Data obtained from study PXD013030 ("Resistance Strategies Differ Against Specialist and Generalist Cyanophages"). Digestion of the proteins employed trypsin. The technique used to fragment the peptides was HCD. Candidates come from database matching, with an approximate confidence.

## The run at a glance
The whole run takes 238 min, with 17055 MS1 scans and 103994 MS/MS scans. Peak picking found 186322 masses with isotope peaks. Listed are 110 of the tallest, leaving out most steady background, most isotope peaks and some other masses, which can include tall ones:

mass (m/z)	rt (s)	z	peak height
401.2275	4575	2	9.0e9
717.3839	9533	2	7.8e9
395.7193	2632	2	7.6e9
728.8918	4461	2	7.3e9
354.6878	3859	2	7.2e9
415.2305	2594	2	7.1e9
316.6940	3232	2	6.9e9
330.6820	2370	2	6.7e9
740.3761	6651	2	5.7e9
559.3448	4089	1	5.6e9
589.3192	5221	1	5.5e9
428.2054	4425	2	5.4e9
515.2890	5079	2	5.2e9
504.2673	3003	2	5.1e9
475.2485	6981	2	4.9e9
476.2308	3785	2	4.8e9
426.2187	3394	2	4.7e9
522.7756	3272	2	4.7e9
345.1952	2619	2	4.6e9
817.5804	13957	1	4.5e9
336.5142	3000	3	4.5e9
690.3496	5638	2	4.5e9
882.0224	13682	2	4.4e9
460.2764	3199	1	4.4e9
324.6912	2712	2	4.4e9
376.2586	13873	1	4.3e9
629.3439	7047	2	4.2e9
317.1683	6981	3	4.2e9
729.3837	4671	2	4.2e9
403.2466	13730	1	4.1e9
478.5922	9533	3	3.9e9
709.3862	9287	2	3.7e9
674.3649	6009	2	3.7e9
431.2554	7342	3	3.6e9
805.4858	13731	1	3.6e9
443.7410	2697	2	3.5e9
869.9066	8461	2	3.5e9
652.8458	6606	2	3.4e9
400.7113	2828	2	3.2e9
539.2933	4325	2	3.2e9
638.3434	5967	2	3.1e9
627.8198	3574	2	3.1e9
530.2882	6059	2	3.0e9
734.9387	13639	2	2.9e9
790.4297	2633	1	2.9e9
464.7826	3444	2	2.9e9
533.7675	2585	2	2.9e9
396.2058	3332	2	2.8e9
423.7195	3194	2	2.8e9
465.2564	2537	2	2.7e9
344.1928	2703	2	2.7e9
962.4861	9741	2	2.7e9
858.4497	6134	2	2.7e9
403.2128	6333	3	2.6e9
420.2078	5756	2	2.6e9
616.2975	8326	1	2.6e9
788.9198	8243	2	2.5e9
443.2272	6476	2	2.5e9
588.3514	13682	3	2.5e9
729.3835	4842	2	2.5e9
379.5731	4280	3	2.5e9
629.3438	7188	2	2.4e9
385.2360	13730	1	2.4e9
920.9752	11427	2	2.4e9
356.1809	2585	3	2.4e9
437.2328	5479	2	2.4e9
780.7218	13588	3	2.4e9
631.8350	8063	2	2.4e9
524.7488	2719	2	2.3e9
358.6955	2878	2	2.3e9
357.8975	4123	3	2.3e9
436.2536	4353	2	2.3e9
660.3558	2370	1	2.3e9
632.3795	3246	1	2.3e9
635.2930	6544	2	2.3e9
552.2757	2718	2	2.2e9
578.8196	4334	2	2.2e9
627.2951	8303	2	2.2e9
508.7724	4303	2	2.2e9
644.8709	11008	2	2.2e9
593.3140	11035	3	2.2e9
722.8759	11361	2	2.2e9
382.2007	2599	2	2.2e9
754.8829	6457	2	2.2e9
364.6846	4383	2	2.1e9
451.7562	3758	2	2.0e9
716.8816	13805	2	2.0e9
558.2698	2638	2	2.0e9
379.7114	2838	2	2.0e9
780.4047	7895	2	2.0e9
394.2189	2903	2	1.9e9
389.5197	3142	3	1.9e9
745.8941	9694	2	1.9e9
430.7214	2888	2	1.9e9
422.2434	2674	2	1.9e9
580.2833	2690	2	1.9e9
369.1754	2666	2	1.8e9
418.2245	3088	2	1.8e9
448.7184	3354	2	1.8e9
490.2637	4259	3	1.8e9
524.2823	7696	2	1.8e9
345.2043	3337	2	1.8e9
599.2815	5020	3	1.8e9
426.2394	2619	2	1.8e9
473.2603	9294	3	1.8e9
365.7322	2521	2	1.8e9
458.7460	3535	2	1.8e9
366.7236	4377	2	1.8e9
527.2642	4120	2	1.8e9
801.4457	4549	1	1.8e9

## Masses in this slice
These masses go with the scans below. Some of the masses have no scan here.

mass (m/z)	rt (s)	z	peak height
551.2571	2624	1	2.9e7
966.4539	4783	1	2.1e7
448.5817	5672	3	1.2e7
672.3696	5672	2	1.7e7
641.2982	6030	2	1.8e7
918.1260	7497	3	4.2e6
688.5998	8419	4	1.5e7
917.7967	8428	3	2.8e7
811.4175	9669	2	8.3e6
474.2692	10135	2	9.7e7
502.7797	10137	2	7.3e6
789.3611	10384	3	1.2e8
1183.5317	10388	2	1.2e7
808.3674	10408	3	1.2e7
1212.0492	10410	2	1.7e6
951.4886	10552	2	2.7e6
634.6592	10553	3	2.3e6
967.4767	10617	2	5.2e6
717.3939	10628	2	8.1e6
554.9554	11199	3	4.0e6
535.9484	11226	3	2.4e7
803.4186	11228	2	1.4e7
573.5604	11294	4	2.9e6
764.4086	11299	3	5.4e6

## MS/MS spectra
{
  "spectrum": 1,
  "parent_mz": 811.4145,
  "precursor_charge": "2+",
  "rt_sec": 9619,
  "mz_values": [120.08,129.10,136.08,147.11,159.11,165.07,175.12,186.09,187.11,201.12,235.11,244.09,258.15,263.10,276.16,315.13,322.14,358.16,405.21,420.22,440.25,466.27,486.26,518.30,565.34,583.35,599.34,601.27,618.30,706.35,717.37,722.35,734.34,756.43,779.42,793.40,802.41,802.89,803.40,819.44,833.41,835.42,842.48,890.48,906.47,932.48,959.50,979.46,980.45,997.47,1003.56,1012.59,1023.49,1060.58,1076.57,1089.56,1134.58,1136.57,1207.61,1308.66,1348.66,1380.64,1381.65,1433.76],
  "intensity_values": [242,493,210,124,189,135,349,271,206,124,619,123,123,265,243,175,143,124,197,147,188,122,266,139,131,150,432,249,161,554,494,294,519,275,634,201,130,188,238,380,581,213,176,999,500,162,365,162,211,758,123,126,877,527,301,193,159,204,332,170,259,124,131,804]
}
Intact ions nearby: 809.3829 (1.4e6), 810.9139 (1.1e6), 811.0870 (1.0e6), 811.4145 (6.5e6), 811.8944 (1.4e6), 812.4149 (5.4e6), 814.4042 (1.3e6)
Putative peptide: KLEDLPDAAM[Oxidation]AYLR - 90%
Ions assigned:
m/z 175.12: y1
m/z 1023.49: y9
m/z 1136.57: y10
m/z 1380.64: y12
m/z 486.26: b4
m/z 599.34: b5
m/z 959.50: y9-CH4SO
m/z 779.42: precursor-CH4SO²⁺
m/z 802.41: precursor-H2O²⁺
m/z 136.08: immonium Y
m/z 1381.65: y12 iso1
Likely interfering peptide: ANETM[Oxidation]GIALGMIETR (2+), giving b2 186.09, y2 276.16, b3 315.13, y3 405.21, y4 518.30, y6 706.35, y7 819.44, y8 890.48, y9 1003.56, y10 1060.58, y11 1207.61, y12 1308.66

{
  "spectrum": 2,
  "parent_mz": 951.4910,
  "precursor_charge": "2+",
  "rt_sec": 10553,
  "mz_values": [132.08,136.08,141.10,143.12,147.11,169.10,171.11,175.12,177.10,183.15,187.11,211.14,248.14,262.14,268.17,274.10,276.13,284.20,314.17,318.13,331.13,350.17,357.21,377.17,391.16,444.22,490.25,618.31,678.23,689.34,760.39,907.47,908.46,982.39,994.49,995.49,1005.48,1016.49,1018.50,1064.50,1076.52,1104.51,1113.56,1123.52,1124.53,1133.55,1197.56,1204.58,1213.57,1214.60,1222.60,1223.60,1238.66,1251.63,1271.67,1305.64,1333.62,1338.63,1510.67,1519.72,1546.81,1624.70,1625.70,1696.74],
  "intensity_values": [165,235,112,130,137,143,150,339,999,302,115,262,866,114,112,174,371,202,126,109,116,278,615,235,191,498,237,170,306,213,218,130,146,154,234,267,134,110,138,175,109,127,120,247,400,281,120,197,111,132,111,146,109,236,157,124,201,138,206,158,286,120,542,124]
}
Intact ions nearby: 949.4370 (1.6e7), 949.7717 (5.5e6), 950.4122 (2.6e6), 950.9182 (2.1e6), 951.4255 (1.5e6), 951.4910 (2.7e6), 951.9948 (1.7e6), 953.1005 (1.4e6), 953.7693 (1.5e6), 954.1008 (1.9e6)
Putative peptide: GLLVSVEAN[Deamidated]GSVEEITQR - 85%; else none of these - 15%
Ions assigned:
m/z 175.12: y1
m/z 1133.55: y10
m/z 1204.58: y11
m/z 1333.62: y12
m/z 1519.72: y14
m/z 171.11: b2
m/z 284.20: b3
m/z 143.12: a2

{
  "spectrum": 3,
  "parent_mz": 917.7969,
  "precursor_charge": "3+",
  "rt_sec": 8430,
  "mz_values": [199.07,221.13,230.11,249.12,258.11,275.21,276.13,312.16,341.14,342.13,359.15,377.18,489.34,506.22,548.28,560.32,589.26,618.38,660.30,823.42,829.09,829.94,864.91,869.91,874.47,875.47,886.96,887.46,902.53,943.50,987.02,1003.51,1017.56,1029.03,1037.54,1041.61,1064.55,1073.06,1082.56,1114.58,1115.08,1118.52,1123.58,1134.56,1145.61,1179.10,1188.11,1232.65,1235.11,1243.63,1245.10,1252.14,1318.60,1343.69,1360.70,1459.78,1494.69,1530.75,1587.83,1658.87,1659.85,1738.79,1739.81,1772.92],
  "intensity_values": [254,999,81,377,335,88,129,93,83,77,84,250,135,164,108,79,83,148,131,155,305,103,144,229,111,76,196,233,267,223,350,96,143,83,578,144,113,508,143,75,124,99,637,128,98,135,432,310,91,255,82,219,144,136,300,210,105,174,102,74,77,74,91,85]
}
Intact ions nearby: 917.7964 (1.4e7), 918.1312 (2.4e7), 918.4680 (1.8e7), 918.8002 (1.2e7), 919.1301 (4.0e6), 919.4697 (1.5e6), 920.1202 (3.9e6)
Putative peptide: TFQETATSLNAQVQSQDGQVETLKK - 99%
Ions assigned:
m/z 275.21: y2
m/z 489.34: y4
m/z 618.38: y5
m/z 902.53: y8
m/z 1017.56: y9
m/z 1145.61: y10
m/z 1232.65: y11
m/z 1360.70: y12
m/z 1459.78: y13
m/z 1587.83: y14
m/z 1658.87: y15
m/z 829.94: y15²⁺
m/z 1772.92: y16
m/z 886.96: y16²⁺
m/z 943.50: y17²⁺
m/z 987.02: y18²⁺
m/z 1037.54: y19²⁺
m/z 1073.06: y20²⁺
m/z 1123.58: y21²⁺
m/z 1188.11: y22²⁺
m/z 1252.14: y23²⁺
m/z 249.12: b2
m/z 377.18: b3
m/z 506.22: b4
m/z 1343.69: y12-NH3
m/z 1029.03: y19-NH3²⁺
m/z 1064.55: y20-NH3²⁺
m/z 1114.58: y21-H2O²⁺
m/z 1115.08: y21-NH3²⁺
m/z 1179.10: y22-H2O²⁺
m/z 1243.63: y23-NH3²⁺
m/z 589.26: b5-H2O
m/z 660.30: b6-H2O
m/z 221.13: a2
m/z 230.11: int(QE-CO)
m/z 258.11: int(QE)
m/z 276.13: int(FQ)
m/z 341.14: int(QET-H2O)
m/z 359.15: int(QET)
m/z 887.46: y16²⁺ iso1

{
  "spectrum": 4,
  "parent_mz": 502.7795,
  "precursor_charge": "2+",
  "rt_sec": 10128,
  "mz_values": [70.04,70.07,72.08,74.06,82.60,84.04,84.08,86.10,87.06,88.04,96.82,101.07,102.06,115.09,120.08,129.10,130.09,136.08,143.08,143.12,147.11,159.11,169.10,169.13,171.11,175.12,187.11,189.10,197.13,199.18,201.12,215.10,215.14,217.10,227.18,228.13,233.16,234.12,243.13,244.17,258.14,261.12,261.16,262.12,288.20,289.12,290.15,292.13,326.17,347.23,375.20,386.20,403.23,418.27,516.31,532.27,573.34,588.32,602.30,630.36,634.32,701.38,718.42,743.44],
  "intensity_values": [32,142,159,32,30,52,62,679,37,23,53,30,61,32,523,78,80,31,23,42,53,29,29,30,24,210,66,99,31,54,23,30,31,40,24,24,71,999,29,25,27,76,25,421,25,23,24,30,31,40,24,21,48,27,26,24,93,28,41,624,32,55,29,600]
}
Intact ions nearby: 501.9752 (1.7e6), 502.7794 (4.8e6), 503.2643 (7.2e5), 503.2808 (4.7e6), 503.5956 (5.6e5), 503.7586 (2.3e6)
Putative peptide: [Carbamidomethyl]-GFLGGILDR - 70%; else none of these - 30%
Ions assigned:
m/z 175.12: y1
m/z 290.15: y2
m/z 403.23: y3
m/z 516.31: y4
m/z 573.34: y5
m/z 630.36: y6
m/z 743.44: y7
m/z 262.12: b2
m/z 375.20: b3
m/z 386.20: y3-NH3
m/z 87.06: a1
m/z 234.12: a2
m/z 143.12: int(LG-CO)
m/z 171.11: int(LG)
m/z 199.18: int(IL-CO)
m/z 227.18: int(IL)
m/z 228.13: int(LGG)
m/z 233.16: int(FL-CO)
m/z 261.16: int(FL)
m/z 86.10: immonium L/I
m/z 88.04: immonium D
m/z 120.08: immonium F

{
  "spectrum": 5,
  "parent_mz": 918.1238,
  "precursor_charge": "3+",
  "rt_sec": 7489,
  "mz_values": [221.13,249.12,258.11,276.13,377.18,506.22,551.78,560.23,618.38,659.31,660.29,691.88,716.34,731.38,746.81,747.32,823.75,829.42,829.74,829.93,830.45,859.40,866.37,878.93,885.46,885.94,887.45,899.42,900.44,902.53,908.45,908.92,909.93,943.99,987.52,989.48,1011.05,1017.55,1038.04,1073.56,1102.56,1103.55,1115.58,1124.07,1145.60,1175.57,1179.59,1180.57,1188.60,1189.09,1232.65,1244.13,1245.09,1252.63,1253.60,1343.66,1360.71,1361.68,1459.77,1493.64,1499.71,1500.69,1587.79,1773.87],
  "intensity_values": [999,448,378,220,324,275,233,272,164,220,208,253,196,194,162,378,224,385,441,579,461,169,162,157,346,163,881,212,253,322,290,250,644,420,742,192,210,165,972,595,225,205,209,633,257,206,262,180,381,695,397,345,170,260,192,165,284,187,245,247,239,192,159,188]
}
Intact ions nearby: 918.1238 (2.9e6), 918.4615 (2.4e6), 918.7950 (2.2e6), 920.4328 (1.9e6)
Compared with scan 3, the neutral mass is about 0.98 Da heavier. Shared peaks include scan 3's y5, y8, y9, y10, y11, y12, y13 and y15²⁺. Moved by the same mass, divided by the ion's charge: that scan's y16 to 1773.87, y16²⁺ to 887.45, y17²⁺ to 943.99, y18²⁺ to 987.52, y19²⁺ to 1038.04.
Putative peptide: TFQETATSLN[Deamidated]AQVQSQDGQVETLKK - 90%; else TFQETATSLNAQ[Deamidated]VQSQDGQVETLKK - 10%
Ions assigned (best match):
m/z 618.38: y5
m/z 902.53: y8
m/z 1017.55: y9
m/z 1145.60: y10
m/z 1232.65: y11
m/z 1360.71: y12
m/z 1459.77: y13
m/z 829.93: y15²⁺
m/z 1773.87: y16
m/z 887.45: y16²⁺
m/z 943.99: y17²⁺
m/z 987.52: y18²⁺
m/z 1038.04: y19²⁺
m/z 1073.56: y20²⁺
m/z 1124.07: y21²⁺
m/z 1188.60: y22²⁺
m/z 1252.63: y23²⁺
m/z 249.12: b2
m/z 377.18: b3
m/z 506.22: b4
m/z 866.37: b8
m/z 1343.66: y12-NH3
m/z 878.93: y16-NH3²⁺
m/z 1115.58: y21-NH3²⁺
m/z 1179.59: y22-H2O²⁺
m/z 1244.13: y23-NH3²⁺
m/z 660.29: b6-H2O
m/z 221.13: a2
m/z 258.11: int(QE)
m/z 276.13: int(FQ)
m/z 1189.09: y22²⁺ iso1

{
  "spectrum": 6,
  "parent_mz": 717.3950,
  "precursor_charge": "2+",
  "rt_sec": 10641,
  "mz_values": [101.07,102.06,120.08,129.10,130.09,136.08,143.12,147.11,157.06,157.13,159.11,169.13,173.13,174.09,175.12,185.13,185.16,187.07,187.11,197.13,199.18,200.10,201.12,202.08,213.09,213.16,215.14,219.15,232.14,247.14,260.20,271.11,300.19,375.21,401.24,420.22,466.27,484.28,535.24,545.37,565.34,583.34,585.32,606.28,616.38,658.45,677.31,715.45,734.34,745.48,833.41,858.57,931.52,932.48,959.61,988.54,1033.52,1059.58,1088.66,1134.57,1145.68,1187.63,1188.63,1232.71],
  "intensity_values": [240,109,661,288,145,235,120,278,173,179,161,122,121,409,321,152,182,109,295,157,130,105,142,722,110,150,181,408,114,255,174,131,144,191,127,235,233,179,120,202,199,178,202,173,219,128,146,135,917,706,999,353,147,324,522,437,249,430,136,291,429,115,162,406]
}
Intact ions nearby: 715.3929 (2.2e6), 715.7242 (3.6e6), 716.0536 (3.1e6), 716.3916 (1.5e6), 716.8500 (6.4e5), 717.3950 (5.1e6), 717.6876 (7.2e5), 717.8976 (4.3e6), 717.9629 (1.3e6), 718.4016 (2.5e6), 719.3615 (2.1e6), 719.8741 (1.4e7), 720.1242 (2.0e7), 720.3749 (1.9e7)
Putative peptide: NSSGETISITALIK - 99%
Ions assigned:
m/z 147.11: y1
m/z 260.20: y2
m/z 545.37: y5
m/z 658.45: y6
m/z 745.48: y7
m/z 858.57: y8
m/z 959.61: y9
m/z 1088.66: y10
m/z 1145.68: y11
m/z 1232.71: y12
m/z 202.08: b2
m/z 129.10: y1-H2O
m/z 130.09: y1-NH3
m/z 271.11: b3-H2O
m/z 174.09: a2
m/z 102.06: immonium E

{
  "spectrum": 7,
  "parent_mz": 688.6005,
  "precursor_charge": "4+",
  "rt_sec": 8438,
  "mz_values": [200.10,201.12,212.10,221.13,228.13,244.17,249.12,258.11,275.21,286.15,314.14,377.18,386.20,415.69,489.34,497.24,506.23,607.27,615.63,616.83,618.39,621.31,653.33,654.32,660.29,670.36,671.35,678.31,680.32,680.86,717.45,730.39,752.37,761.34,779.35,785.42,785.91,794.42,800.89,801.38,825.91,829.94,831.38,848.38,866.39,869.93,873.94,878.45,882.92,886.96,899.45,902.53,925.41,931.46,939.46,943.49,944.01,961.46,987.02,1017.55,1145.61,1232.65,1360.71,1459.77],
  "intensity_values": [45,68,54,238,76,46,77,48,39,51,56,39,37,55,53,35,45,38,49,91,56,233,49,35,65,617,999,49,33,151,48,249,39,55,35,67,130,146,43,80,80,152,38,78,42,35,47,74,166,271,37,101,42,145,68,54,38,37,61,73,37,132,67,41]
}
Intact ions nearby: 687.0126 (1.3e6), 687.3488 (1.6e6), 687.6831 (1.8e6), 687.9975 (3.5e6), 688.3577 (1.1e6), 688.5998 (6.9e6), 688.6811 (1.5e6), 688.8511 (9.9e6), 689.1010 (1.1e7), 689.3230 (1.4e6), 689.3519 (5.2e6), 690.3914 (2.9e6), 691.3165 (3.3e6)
The same neutral mass as scan 3, in a different charge state and at about the same time. Shared peaks include scan 3's y10, y11, y12, y13, y15²⁺, y16²⁺, y17²⁺ and y18²⁺.
Putative peptide: TFQETATSLNAQVQSQDGQVETLKK - 99%
Ions assigned:
m/z 275.21: y2
m/z 489.34: y4
m/z 618.39: y5
m/z 717.45: y6
m/z 902.53: y8
m/z 1017.55: y9
m/z 1145.61: y10
m/z 1232.65: y11
m/z 616.83: y11²⁺
m/z 1360.71: y12
m/z 680.86: y12²⁺
m/z 1459.77: y13
m/z 730.39: y13²⁺
m/z 794.42: y14²⁺
m/z 829.94: y15²⁺
m/z 886.96: y16²⁺
m/z 943.49: y17²⁺
m/z 987.02: y18²⁺
m/z 249.12: b2
m/z 377.18: b3
m/z 506.23: b4
m/z 607.27: b5
m/z 678.31: b6
m/z 779.35: b7
m/z 866.39: b8
m/z 785.42: y14-H2O²⁺
m/z 785.91: y14-NH3²⁺
m/z 878.45: y16-NH3²⁺
m/z 660.29: b6-H2O
m/z 761.34: b7-H2O
m/z 848.38: b8-H2O
m/z 961.46: b9-H2O
m/z 221.13: a2
m/z 200.10: int(AQ)
m/z 201.12: int(SL)
m/z 228.13: int(LN)
m/z 258.11: int(QE)
m/z 314.14: int(NAQ)
m/z 386.20: int(SLNA)

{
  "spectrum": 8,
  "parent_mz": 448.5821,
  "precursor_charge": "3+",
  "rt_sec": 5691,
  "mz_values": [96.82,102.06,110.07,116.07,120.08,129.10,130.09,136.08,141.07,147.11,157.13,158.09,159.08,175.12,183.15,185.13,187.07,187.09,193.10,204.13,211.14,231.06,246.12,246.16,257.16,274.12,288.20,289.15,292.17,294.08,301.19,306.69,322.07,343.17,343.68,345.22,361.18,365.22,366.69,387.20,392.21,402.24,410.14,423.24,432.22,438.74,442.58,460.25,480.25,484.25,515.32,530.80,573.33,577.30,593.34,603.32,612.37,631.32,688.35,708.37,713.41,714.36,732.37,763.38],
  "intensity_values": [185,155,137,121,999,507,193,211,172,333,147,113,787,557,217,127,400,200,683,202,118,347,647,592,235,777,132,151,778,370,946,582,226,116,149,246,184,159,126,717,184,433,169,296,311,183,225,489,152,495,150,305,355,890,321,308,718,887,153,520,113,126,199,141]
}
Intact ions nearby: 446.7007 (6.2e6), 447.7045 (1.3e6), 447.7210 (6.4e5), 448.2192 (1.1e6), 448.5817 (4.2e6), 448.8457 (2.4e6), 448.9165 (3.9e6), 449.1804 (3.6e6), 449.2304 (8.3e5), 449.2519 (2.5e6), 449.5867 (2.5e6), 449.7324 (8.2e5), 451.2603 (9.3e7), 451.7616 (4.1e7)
Putative peptide: RTEPFTPLTPGK - 99%
Ions assigned:
m/z 147.11: y1
m/z 204.13: y2
m/z 301.19: y3
m/z 402.24: y4
m/z 515.32: y5
m/z 612.37: y6
m/z 306.69: y6²⁺
m/z 713.41: y7
m/z 387.20: b3
m/z 484.25: b4
m/z 631.32: b5
m/z 732.37: b6
m/z 366.69: b6²⁺
m/z 129.10: y1-H2O
m/z 130.09: y1-NH3
m/z 714.36: b6-H2O
m/z 442.58: precursor-H2O³⁺
m/z 102.06: immonium E
m/z 120.08: immonium F

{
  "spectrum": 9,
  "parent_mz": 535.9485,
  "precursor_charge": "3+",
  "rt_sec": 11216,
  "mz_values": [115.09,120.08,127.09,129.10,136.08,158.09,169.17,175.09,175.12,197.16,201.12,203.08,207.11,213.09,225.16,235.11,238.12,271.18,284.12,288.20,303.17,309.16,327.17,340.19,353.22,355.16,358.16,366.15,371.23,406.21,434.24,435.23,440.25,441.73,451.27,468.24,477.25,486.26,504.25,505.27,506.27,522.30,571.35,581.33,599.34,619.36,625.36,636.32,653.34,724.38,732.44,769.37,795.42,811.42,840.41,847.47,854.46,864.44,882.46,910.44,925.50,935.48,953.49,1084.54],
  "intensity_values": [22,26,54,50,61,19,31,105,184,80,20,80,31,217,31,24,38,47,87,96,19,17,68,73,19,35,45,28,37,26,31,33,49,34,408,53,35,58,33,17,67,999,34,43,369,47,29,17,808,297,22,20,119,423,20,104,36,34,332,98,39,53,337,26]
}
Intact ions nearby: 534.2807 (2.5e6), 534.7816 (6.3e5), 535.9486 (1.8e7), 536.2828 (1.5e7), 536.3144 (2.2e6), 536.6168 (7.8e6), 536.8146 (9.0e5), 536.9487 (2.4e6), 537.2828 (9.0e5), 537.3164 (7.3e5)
Relative to scan 1, the neutral mass is about 15.99 Da lighter. The peaks in common include that scan's b4, b5 and y1.
Putative peptide: KLEDLPDAAMAYLR - 99%
Ions assigned:
m/z 175.12: y1
m/z 288.20: y2
m/z 451.27: y3
m/z 522.30: y4
m/z 653.34: y5
m/z 327.17: y5²⁺
m/z 724.38: y6
m/z 795.42: y7
m/z 910.44: y8
m/z 504.25: y9²⁺
m/z 371.23: b3
m/z 486.26: b4
m/z 599.34: b5
m/z 811.42: b7
m/z 406.21: b7²⁺
m/z 882.46: b8
m/z 441.73: b8²⁺
m/z 953.49: b9
m/z 477.25: b9²⁺
m/z 1084.54: b10
m/z 158.09: y1-NH3
m/z 271.18: y2-NH3
m/z 434.24: y3-NH3
m/z 505.27: y4-NH3
m/z 636.32: y5-NH3
m/z 225.16: b2-NH3
m/z 353.22: b3-H2O
m/z 468.24: b4-H2O
m/z 581.33: b5-H2O
m/z 340.19: b6-NH3²⁺
m/z 864.44: b8-H2O
m/z 935.48: b9-H2O
m/z 571.35: a5
m/z 854.46: a8
m/z 925.50: a9
m/z 175.09: int(AM-CO)
m/z 203.08: int(AM)
m/z 207.11: int(AY-CO)
m/z 213.09: int(PD)
m/z 235.11: int(AY)
m/z 284.12: int(PDA)
m/z 355.16: int(PDAA)
m/z 358.16: int(LED)
m/z 366.15: int(MAY)
m/z 136.08: immonium Y

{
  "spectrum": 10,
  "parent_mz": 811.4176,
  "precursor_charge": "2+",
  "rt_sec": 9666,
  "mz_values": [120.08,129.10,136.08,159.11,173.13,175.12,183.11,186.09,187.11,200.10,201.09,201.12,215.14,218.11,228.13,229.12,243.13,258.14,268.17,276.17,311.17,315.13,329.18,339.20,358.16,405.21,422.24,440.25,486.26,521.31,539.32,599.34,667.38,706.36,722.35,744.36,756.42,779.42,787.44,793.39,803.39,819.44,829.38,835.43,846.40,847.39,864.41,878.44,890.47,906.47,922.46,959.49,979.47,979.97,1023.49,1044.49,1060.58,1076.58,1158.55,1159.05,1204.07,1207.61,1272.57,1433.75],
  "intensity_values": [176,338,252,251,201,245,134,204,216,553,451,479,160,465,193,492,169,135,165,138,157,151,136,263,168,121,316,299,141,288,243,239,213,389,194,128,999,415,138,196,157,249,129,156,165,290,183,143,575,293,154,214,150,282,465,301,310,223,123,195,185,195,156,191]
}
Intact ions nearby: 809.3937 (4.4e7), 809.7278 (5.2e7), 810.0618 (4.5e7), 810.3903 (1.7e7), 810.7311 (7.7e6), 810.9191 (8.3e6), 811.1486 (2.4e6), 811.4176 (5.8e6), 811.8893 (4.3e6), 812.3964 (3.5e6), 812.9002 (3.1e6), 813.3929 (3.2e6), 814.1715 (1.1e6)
The same precursor as scan 1. The peaks in common include that scan's b4, b5, y1 and y9.
Putative peptide: KLEDLPDAAM[Oxidation]AYLR - 60%; else none of these - 40%
Ions assigned:
m/z 175.12: y1
m/z 1023.49: y9
m/z 486.26: b4
m/z 599.34: b5
m/z 959.49: y9-CH4SO
m/z 779.42: precursor-CH4SO²⁺
m/z 136.08: immonium Y
Likely interfering peptide: ANETM[Oxidation]GIALGMIETR (2+), giving b2 186.09, y2 276.17, b3 315.13, y3 405.21, y6 706.36, y7 819.44, y8 890.47, y10 1060.58, y11 1207.61

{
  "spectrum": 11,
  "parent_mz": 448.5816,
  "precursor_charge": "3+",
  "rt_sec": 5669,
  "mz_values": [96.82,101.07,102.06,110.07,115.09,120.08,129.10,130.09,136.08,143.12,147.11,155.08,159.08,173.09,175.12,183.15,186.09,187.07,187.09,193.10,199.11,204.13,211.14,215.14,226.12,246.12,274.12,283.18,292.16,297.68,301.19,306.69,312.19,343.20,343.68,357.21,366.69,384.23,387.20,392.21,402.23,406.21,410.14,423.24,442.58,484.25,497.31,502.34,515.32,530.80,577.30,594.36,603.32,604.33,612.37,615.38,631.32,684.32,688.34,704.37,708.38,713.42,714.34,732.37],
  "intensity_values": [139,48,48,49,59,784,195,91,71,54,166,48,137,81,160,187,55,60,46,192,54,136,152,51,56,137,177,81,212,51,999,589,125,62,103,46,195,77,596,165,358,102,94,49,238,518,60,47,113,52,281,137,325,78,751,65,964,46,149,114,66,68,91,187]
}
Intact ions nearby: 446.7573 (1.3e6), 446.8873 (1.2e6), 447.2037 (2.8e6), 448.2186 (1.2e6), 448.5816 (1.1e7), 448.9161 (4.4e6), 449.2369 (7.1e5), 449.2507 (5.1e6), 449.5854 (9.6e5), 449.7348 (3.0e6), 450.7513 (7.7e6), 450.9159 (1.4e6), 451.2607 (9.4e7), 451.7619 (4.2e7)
Same precursor as scan 8 and at about the same time. The peaks in common include that scan's y1, y2, y3, y4, y5, y6, y6²⁺ and y7.
Putative peptide: RTEPFTPLTPGK - 99%
Ions assigned:
m/z 147.11: y1
m/z 204.13: y2
m/z 301.19: y3
m/z 402.23: y4
m/z 515.32: y5
m/z 612.37: y6
m/z 306.69: y6²⁺
m/z 713.42: y7
m/z 357.21: y7²⁺
m/z 387.20: b3
m/z 484.25: b4
m/z 631.32: b5
m/z 732.37: b6
m/z 366.69: b6²⁺
m/z 129.10: y1-H2O
m/z 130.09: y1-NH3
m/z 283.18: y3-H2O
m/z 384.23: y4-H2O
m/z 497.31: y5-H2O
m/z 594.36: y6-H2O
m/z 297.68: y6-H2O²⁺
m/z 406.21: b7-H2O²⁺
m/z 603.32: a5
m/z 704.37: a6
m/z 442.58: precursor-H2O³⁺
m/z 155.08: int(PG)
m/z 183.15: int(PL-CO)
m/z 199.11: int(TP)
m/z 211.14: int(PL)
m/z 215.14: int(LT)
m/z 312.19: int(TPL)
m/z 102.06: immonium E
m/z 120.08: immonium F

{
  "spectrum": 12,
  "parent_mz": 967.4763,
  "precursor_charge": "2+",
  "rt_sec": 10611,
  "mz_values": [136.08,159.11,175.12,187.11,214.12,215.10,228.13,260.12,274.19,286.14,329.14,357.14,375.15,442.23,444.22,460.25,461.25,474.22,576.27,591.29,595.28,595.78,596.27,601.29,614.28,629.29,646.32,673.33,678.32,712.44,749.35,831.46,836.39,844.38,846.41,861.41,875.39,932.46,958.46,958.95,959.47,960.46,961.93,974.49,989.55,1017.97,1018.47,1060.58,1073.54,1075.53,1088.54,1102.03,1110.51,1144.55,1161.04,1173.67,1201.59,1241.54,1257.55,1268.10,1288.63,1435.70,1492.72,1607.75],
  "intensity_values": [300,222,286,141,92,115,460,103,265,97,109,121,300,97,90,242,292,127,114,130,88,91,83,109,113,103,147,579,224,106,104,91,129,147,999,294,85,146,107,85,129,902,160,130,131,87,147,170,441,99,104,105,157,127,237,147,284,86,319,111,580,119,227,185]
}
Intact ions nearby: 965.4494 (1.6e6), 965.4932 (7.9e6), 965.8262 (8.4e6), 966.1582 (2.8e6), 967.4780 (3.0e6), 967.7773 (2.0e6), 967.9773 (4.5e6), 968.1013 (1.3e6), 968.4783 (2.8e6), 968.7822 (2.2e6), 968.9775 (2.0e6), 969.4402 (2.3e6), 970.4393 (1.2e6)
Putative peptide: LNVDGFSQINPASMGEVR - 99%
Ions assigned:
m/z 175.12: y1
m/z 274.19: y2
m/z 460.25: y4
m/z 591.29: y5
m/z 678.32: y6
m/z 749.35: y7
m/z 846.41: y8
m/z 960.46: y9
m/z 1073.54: y10
m/z 1201.59: y11
m/z 1288.63: y12
m/z 1435.70: y13
m/z 1492.72: y14
m/z 1607.75: y15
m/z 228.13: b2
m/z 442.23: b4
m/z 646.32: b6
m/z 861.41: b8
m/z 974.49: b9
m/z 1088.54: b10
m/z 629.29: b6-NH3
m/z 844.38: b8-NH3
m/z 958.46: precursor-H2O²⁺
m/z 958.95: precursor-NH3²⁺
m/z 187.11: int(VD-CO)
m/z 214.12: int(NV)
m/z 215.10: int(VD)
m/z 286.14: int(GEV)
m/z 329.14: int(NVD)

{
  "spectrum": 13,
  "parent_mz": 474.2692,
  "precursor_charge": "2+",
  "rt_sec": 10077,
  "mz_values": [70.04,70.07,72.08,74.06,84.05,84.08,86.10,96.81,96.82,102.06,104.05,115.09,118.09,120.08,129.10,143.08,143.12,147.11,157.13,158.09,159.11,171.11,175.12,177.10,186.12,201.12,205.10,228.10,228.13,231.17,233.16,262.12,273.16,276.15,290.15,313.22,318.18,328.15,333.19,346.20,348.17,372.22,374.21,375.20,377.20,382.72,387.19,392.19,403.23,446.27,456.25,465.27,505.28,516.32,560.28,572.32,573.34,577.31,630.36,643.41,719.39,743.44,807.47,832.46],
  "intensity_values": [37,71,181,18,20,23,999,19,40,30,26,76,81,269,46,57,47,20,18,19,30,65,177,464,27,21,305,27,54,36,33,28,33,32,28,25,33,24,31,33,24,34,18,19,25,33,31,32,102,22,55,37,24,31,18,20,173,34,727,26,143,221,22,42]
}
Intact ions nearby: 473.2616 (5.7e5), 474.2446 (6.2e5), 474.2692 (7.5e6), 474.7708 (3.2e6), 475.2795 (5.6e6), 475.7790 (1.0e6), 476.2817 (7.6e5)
Putative peptide: GFLGGILDR - 99%
Ions assigned:
m/z 175.12: y1
m/z 290.15: y2
m/z 403.23: y3
m/z 516.32: y4
m/z 573.34: y5
m/z 630.36: y6
m/z 743.44: y7
m/z 372.22: y7²⁺
m/z 205.10: b2
m/z 318.18: b3
m/z 375.20: b4
m/z 158.09: y1-NH3
m/z 177.10: a2
m/z 465.27: precursor-H2O²⁺
m/z 143.12: int(LG-CO)
m/z 171.11: int(LG)
m/z 228.13: int(LGG)
m/z 86.10: immonium L/I
m/z 120.08: immonium F

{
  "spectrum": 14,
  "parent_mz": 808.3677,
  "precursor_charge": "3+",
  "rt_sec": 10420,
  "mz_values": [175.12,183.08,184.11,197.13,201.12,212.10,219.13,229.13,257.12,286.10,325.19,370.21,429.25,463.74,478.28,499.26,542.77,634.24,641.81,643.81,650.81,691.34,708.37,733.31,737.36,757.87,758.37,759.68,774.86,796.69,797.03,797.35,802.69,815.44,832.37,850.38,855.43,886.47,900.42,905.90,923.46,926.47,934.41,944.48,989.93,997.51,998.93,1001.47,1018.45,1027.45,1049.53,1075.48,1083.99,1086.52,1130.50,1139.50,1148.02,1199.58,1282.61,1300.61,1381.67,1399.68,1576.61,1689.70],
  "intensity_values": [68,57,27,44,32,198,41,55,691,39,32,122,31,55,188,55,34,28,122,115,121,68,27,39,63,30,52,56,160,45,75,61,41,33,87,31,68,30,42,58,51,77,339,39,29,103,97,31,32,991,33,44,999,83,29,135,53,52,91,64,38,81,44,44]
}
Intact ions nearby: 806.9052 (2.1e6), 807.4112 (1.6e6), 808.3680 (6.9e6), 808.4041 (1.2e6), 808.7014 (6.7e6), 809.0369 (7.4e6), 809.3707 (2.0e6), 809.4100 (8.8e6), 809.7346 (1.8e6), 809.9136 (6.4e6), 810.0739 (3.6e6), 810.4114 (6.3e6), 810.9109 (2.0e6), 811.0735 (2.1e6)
Putative peptide: [Carbamidomethyl]-AQLGEGFDFDRETYGSDGVFR - 85%; else none of these - 15%
Ions assigned:
m/z 175.12: y1
m/z 478.28: y4
m/z 737.36: y7
m/z 900.42: y8
m/z 1001.47: y9
m/z 1130.50: y10
m/z 643.81: y11²⁺
m/z 774.86: y13²⁺
m/z 832.37: y14²⁺
m/z 905.90: y15²⁺
m/z 934.41: y16²⁺
m/z 998.93: y17²⁺
m/z 1027.45: y18²⁺
m/z 1083.99: y19²⁺
m/z 1148.02: y20²⁺
m/z 257.12: b2
m/z 370.21: b3
m/z 989.93: y17-H2O²⁺
m/z 1018.45: y18-H2O²⁺
m/z 1075.48: y19-NH3²⁺
m/z 1139.50: y20-NH3²⁺
m/z 229.13: a2
m/z 802.69: precursor-NH3³⁺

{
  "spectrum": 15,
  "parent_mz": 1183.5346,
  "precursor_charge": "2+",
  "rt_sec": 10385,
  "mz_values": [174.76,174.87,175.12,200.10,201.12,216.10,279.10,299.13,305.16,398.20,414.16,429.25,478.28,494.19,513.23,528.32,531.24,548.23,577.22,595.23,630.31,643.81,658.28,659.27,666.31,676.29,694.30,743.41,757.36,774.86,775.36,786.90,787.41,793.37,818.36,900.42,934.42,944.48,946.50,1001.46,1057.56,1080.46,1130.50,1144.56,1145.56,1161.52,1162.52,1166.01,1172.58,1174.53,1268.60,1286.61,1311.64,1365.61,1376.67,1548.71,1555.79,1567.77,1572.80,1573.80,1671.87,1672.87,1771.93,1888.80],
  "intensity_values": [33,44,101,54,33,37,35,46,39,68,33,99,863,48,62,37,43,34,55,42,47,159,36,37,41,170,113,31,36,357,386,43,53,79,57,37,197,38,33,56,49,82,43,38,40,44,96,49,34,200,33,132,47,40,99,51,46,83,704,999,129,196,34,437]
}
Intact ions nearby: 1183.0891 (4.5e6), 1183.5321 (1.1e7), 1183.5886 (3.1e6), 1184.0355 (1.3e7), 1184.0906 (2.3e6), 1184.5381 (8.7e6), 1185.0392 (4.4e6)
Relative to scan 14, this peptide measures about 57.03 Da lighter. Shared peaks include scan 14's y1, y4, y8, y9, y10, y11²⁺, y13²⁺ and y16²⁺. Moved by the same mass: scan 14's b2 to 200.10.
Putative peptide: AQLGEGFDFDRETYGSDGVFR - 90%
Ions assigned:
m/z 175.12: y1
m/z 478.28: y4
m/z 900.42: y8
m/z 1001.46: y9
m/z 1130.50: y10
m/z 1286.61: y11
m/z 643.81: y11²⁺
m/z 1548.71: y13
m/z 774.86: y13²⁺
m/z 934.42: y16²⁺
m/z 200.10: b2
m/z 818.36: b8
m/z 1080.46: b10
m/z 1365.61: b12
m/z 1888.80: b17
m/z 305.16: y2-NH3
m/z 1268.60: y11-H2O
m/z 1174.53: precursor-H2O²⁺
m/z 775.36: y13²⁺ iso1
Likely interfering peptide: YDSQTVVPVGFDLSNSGAVGPGAK (2+), giving b2 279.10, y5 429.25, b4 494.19, y6 528.32, b6 694.30, b7 793.37, y11 944.48, y12 1057.56, y13 1172.58, y15 1376.67, y17 1572.80, y18 1671.87

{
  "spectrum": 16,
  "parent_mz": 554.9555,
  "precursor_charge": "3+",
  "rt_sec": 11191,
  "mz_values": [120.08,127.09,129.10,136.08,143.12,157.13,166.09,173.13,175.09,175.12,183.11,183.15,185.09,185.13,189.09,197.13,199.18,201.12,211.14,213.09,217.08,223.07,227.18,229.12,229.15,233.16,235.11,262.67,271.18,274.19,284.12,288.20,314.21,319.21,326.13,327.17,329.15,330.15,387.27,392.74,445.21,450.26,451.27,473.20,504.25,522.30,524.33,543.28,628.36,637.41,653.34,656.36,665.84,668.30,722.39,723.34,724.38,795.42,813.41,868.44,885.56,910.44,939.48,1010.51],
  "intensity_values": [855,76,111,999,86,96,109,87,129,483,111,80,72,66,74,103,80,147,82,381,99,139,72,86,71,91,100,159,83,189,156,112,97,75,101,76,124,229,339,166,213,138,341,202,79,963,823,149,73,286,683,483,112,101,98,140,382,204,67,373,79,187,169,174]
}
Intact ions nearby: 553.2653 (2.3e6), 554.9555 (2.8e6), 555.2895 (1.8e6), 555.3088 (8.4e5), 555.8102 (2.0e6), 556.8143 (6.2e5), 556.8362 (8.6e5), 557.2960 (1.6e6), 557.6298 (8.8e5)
Putative peptide: KLED[Carbamidomethyl]LPDAAMAYLR - 25%; else KLE[Carbamidomethyl]DLPDAAMAYLR - 25%; else K[Carbamidomethyl]LEDLPDAAMAYLR - 10%; else none of these - 40%
Ions assigned (best match):
m/z 175.12: y1
m/z 288.20: y2
m/z 451.27: y3
m/z 522.30: y4
m/z 653.34: y5
m/z 327.17: y5²⁺
m/z 724.38: y6
m/z 795.42: y7
m/z 910.44: y8
m/z 504.25: y9²⁺
m/z 543.28: b4
m/z 656.36: b5
m/z 868.44: b7
m/z 939.48: b8
m/z 1010.51: b9
m/z 271.18: y2-NH3
m/z 628.36: a5
m/z 183.15: int(LP-CO)
m/z 185.09: int(PD-CO)
m/z 211.14: int(LP)
m/z 213.09: int(PD)
m/z 235.11: int(AY)
m/z 284.12: int(PDA)
m/z 136.08: immonium Y

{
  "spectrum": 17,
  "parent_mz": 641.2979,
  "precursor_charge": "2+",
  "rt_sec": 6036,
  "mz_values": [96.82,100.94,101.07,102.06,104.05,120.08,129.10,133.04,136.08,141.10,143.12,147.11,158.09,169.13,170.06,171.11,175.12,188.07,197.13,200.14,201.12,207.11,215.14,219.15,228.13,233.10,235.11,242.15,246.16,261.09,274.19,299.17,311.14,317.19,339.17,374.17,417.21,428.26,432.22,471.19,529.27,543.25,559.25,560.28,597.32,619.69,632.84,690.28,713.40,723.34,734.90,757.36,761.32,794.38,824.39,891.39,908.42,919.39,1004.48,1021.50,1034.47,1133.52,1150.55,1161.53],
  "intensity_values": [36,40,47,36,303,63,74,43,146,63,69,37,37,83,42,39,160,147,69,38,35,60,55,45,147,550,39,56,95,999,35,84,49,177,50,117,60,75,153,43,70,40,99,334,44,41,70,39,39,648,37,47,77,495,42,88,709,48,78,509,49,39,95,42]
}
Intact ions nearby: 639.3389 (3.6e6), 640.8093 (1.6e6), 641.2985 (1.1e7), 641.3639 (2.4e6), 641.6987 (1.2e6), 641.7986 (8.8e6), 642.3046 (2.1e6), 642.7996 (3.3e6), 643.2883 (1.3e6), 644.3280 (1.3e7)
Putative peptide: MELNAYQDAAR - 99%
Ions assigned:
m/z 175.12: y1
m/z 246.16: y2
m/z 317.19: y3
m/z 432.22: y4
m/z 560.28: y5
m/z 723.34: y6
m/z 794.38: y7
m/z 908.42: y8
m/z 1021.50: y9
m/z 1150.55: y10
m/z 261.09: b2
m/z 374.17: b3
m/z 559.25: b5
m/z 158.09: y1-NH3
m/z 543.25: y5-NH3
m/z 891.39: y8-NH3
m/z 1004.48: y9-NH3
m/z 1133.52: y10-NH3
m/z 471.19: b4-NH3
m/z 233.10: a2
m/z 200.14: int(LN-CO)
m/z 207.11: int(AY-CO)
m/z 228.13: int(LN)
m/z 235.11: int(AY)
m/z 299.17: int(LNA)
m/z 101.07: immonium Q
m/z 102.06: immonium E
m/z 104.05: immonium M
m/z 136.08: immonium Y

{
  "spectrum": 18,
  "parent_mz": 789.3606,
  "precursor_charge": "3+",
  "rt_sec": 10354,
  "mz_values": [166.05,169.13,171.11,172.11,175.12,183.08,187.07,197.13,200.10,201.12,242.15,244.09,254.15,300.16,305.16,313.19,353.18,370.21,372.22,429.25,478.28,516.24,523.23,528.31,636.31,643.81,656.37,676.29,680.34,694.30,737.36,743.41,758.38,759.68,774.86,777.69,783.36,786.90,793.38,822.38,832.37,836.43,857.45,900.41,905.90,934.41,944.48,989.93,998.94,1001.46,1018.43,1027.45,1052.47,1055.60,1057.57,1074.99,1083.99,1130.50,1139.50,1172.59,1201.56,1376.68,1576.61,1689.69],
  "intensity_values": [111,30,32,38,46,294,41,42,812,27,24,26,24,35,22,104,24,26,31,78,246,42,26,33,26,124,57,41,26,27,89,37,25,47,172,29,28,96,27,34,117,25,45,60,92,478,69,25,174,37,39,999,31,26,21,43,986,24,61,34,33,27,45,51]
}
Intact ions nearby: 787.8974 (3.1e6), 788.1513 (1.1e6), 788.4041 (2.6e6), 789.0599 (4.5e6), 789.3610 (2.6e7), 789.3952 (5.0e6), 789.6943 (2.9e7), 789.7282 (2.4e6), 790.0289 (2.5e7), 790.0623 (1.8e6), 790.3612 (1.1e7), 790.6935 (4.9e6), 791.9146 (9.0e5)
The same neutral mass as scan 15, at another charge. Recurring here: that scan's y1, y4, y8, y9, y10, y11²⁺, y13²⁺ and y16²⁺.
Putative peptide: AQLGEGFDFDRETYGSDGVFR - 99%
Ions assigned:
m/z 175.12: y1
m/z 478.28: y4
m/z 680.34: y6
m/z 737.36: y7
m/z 900.41: y8
m/z 1001.46: y9
m/z 1130.50: y10
m/z 643.81: y11²⁺
m/z 774.86: y13²⁺
m/z 832.37: y14²⁺
m/z 905.90: y15²⁺
m/z 934.41: y16²⁺
m/z 998.94: y17²⁺
m/z 1027.45: y18²⁺
m/z 1083.99: y19²⁺
m/z 200.10: b2
m/z 313.19: b3
m/z 370.21: b4
m/z 305.16: y2-NH3
m/z 989.93: y17-H2O²⁺
m/z 1074.99: y19-H2O²⁺
m/z 1139.50: y20-NH3²⁺
m/z 183.08: b2-NH3
m/z 353.18: b4-NH3
m/z 172.11: a2
m/z 783.36: precursor-H2O³⁺
m/z 171.11: int(LG)
m/z 187.07: int(GE)
m/z 242.15: int(QL)
m/z 244.09: int(GEG)
m/z 300.16: int(LGE)

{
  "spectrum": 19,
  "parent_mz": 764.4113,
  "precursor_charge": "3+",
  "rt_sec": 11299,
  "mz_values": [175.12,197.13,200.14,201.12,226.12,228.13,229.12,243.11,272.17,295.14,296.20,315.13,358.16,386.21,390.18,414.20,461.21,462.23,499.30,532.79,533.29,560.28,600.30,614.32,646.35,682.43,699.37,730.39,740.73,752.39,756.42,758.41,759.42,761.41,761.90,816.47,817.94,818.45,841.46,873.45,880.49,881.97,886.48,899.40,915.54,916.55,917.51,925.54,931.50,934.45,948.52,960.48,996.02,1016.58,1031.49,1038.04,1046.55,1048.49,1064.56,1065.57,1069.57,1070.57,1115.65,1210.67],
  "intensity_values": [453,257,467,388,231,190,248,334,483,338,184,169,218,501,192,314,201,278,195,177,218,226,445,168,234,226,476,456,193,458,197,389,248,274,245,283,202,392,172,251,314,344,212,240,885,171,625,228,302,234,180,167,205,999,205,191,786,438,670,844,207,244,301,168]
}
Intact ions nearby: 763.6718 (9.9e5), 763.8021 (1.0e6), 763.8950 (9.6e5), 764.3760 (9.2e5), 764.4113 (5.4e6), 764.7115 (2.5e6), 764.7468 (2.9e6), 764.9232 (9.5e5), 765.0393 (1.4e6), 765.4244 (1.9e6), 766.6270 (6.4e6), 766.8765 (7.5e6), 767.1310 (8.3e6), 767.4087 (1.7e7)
Putative peptide: AKTEVQIAEQEAIKFETLSR - 99%
Ions assigned:
m/z 175.12: y1
m/z 752.39: y6
m/z 880.49: y7
m/z 761.41: y13²⁺
m/z 817.94: y14²⁺
m/z 881.97: y15²⁺
m/z 931.50: y16²⁺
m/z 996.02: y17²⁺
m/z 1046.55: y18²⁺
m/z 740.73: y19³⁺
m/z 200.14: b2
m/z 614.32: b11²⁺
m/z 873.45: y15-NH3²⁺
m/z 1038.04: y18-NH3²⁺
m/z 761.90: b14-NH3²⁺
m/z 758.41: precursor-H2O³⁺
m/z 818.45: y14²⁺ iso1

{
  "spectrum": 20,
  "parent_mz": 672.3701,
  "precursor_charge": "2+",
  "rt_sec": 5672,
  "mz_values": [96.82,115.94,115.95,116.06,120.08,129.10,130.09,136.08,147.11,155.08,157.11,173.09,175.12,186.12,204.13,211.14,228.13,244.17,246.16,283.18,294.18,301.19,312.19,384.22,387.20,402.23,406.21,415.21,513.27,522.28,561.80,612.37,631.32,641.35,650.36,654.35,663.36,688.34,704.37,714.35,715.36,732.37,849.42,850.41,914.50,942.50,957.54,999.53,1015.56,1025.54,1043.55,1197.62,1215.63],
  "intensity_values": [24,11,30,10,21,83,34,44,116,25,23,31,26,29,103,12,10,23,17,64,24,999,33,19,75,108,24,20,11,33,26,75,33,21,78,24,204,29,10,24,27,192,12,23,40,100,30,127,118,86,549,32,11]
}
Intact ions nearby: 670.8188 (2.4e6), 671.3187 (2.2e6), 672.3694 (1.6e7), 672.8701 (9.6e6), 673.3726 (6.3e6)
Same neutral mass as scan 8, in a different charge state and at about the same time. The peaks in common include that scan's b3, b5, b6, y1, y2, y3, y4 and y6.
Putative peptide: RTEPFTPLTPGK - 99%
Ions assigned:
m/z 147.11: y1
m/z 204.13: y2
m/z 301.19: y3
m/z 402.23: y4
m/z 612.37: y6
m/z 957.54: y9
m/z 387.20: b3
m/z 631.32: b5
m/z 732.37: b6
m/z 415.21: b7²⁺
m/z 942.50: b8
m/z 1043.55: b9
m/z 522.28: b9²⁺
m/z 1197.62: b11
m/z 129.10: y1-H2O
m/z 130.09: y1-NH3
m/z 186.12: y2-H2O
m/z 283.18: y3-H2O
m/z 384.22: y4-H2O
m/z 714.35: b6-H2O
m/z 406.21: b7-H2O²⁺
m/z 1025.54: b9-H2O
m/z 513.27: b9-H2O²⁺
m/z 561.80: b10-H2O²⁺
m/z 704.37: a6
m/z 914.50: a8
m/z 1015.56: a9
m/z 663.36: precursor-H2O²⁺
m/z 155.08: int(PG)
m/z 211.14: int(PL)
m/z 294.18: int(TPL-H2O)
m/z 312.19: int(TPL)
m/z 120.08: immonium F

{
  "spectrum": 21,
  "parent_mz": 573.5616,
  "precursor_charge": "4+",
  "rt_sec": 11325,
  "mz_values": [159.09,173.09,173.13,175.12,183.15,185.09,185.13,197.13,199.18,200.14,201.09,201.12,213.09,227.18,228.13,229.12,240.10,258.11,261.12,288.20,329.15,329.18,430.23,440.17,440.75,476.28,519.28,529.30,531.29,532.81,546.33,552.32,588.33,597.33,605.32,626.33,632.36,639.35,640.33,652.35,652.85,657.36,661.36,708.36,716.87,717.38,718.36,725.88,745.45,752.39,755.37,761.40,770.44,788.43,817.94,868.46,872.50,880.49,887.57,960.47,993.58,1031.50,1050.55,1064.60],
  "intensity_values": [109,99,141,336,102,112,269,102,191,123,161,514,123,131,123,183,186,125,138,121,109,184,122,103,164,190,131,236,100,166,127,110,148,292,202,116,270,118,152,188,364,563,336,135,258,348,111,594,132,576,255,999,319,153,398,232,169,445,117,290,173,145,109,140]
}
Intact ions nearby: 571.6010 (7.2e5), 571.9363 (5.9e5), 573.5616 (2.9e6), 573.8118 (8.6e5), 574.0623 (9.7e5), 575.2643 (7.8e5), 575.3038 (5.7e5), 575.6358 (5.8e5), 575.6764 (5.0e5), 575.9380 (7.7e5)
The same neutral mass as scan 19, at another charge and at about the same time. Shared peaks include that scan's b2, y1, y6, y7, y13²⁺ and y14²⁺.
Putative peptide: AKTEVQIAEQEAIKFETLSR - 99%
Ions assigned:
m/z 175.12: y1
m/z 476.28: y4
m/z 605.32: y5
m/z 752.39: y6
m/z 880.49: y7
m/z 440.75: y7²⁺
m/z 993.58: y8
m/z 1064.60: y9
m/z 532.81: y9²⁺
m/z 597.33: y10²⁺
m/z 661.36: y11²⁺
m/z 725.88: y12²⁺
m/z 761.40: y13²⁺
m/z 817.94: y14²⁺
m/z 200.14: b2
m/z 430.23: b4
m/z 529.30: b5
m/z 657.36: b6
m/z 329.18: b6²⁺
m/z 770.44: b7
m/z 652.35: y11-H2O²⁺
m/z 652.85: y11-NH3²⁺
m/z 716.87: y12-H2O²⁺
m/z 640.33: b6-NH3
m/z 1050.55: b19-NH3²⁺
m/z 173.09: int(AE-CO)
m/z 173.13: int(LS-CO)
m/z 185.13: int(IA)
m/z 201.09: int(AE)
m/z 201.12: int(LS)
m/z 228.13: int(VQ)
m/z 229.12: int(EV)
m/z 240.10: int(EQ-H2O)
m/z 258.11: int(EQ)
m/z 329.15: int(AEQ)

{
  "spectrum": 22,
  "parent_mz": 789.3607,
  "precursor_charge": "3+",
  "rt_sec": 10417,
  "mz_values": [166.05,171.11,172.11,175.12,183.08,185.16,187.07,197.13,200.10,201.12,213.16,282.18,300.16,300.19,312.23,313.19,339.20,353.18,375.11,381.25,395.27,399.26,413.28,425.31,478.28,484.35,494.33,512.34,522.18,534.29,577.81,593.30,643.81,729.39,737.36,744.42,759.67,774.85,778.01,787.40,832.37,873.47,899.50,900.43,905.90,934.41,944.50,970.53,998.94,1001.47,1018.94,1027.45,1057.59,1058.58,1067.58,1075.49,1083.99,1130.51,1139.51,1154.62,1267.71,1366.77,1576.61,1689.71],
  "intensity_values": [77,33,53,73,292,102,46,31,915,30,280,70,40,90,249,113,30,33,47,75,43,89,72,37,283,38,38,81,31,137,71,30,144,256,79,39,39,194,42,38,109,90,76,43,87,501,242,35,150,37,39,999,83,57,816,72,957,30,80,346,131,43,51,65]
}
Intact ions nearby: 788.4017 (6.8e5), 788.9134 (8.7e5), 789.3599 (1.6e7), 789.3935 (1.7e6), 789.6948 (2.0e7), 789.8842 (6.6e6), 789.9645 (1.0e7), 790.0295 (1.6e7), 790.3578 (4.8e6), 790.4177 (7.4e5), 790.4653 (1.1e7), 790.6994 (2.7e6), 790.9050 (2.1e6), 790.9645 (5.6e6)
Same precursor as scan 18. Shared peaks include that scan's y11²⁺, y13²⁺, y14²⁺, y15²⁺, y16²⁺, y17²⁺, y18²⁺ and y19²⁺.
Putative peptide: AQLGEGFDFDRETYGSDGVFR - 99%
Ions assigned:
m/z 175.12: y1
m/z 478.28: y4
m/z 593.30: y5
m/z 737.36: y7
m/z 900.43: y8
m/z 1001.47: y9
m/z 1130.51: y10
m/z 643.81: y11²⁺
m/z 774.85: y13²⁺
m/z 832.37: y14²⁺
m/z 905.90: y15²⁺
m/z 934.41: y16²⁺
m/z 998.94: y17²⁺
m/z 1027.45: y18²⁺
m/z 1083.99: y19²⁺
m/z 200.10: b2
m/z 313.19: b3
m/z 1018.94: y18-NH3²⁺
m/z 1139.51: y20-NH3²⁺
m/z 183.08: b2-NH3
m/z 353.18: b4-NH3
m/z 172.11: a2
m/z 171.11: int(LG)
m/z 187.07: int(GE)
m/z 300.16: int(LGE)
Likely interfering peptide: VLVLSPAGLPAGTLDR (2+), giving b2 213.16, b3 312.23, b4 425.31, b5 512.34, y7 729.39, y9 899.50, y10 970.53, y11 1067.58, y12 1154.62, y14 1366.77

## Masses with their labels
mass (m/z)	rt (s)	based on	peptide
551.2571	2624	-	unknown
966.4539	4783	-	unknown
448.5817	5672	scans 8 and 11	RTEPFTPLTPGK
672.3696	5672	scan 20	RTEPFTPLTPGK
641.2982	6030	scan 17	MELNAYQDAAR
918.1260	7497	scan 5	TFQETATSLN[Deamidated]AQVQSQDGQVETLKK (site uncertain)
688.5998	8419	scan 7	TFQETATSLNAQVQSQDGQVETLKK
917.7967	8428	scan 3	TFQETATSLNAQVQSQDGQVETLKK
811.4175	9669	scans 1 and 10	KLEDLPDAAM[Oxidation]AYLR
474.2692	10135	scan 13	GFLGGILDR
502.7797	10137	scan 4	[Carbamidomethyl]-GFLGGILDR (uncertain)
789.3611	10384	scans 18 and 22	AQLGEGFDFDRETYGSDGVFR
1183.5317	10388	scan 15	AQLGEGFDFDRETYGSDGVFR
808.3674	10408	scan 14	[Carbamidomethyl]-AQLGEGFDFDRETYGSDGVFR
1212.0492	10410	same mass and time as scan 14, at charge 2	[Carbamidomethyl]-AQLGEGFDFDRETYGSDGVFR
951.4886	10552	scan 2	GLLVSVEAN[Deamidated]GSVEEITQR
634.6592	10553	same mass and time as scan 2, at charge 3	GLLVSVEAN[Deamidated]GSVEEITQR
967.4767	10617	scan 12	LNVDGFSQINPASMGEVR
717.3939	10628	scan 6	NSSGETISITALIK
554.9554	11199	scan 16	KLED[Carbamidomethyl]LPDAAMAYLR (only a guess)
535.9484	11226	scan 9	KLEDLPDAAMAYLR
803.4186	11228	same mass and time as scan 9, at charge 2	KLEDLPDAAMAYLR
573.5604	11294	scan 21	AKTEVQIAEQEAIKFETLSR
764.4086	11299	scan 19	AKTEVQIAEQEAIKFETLSR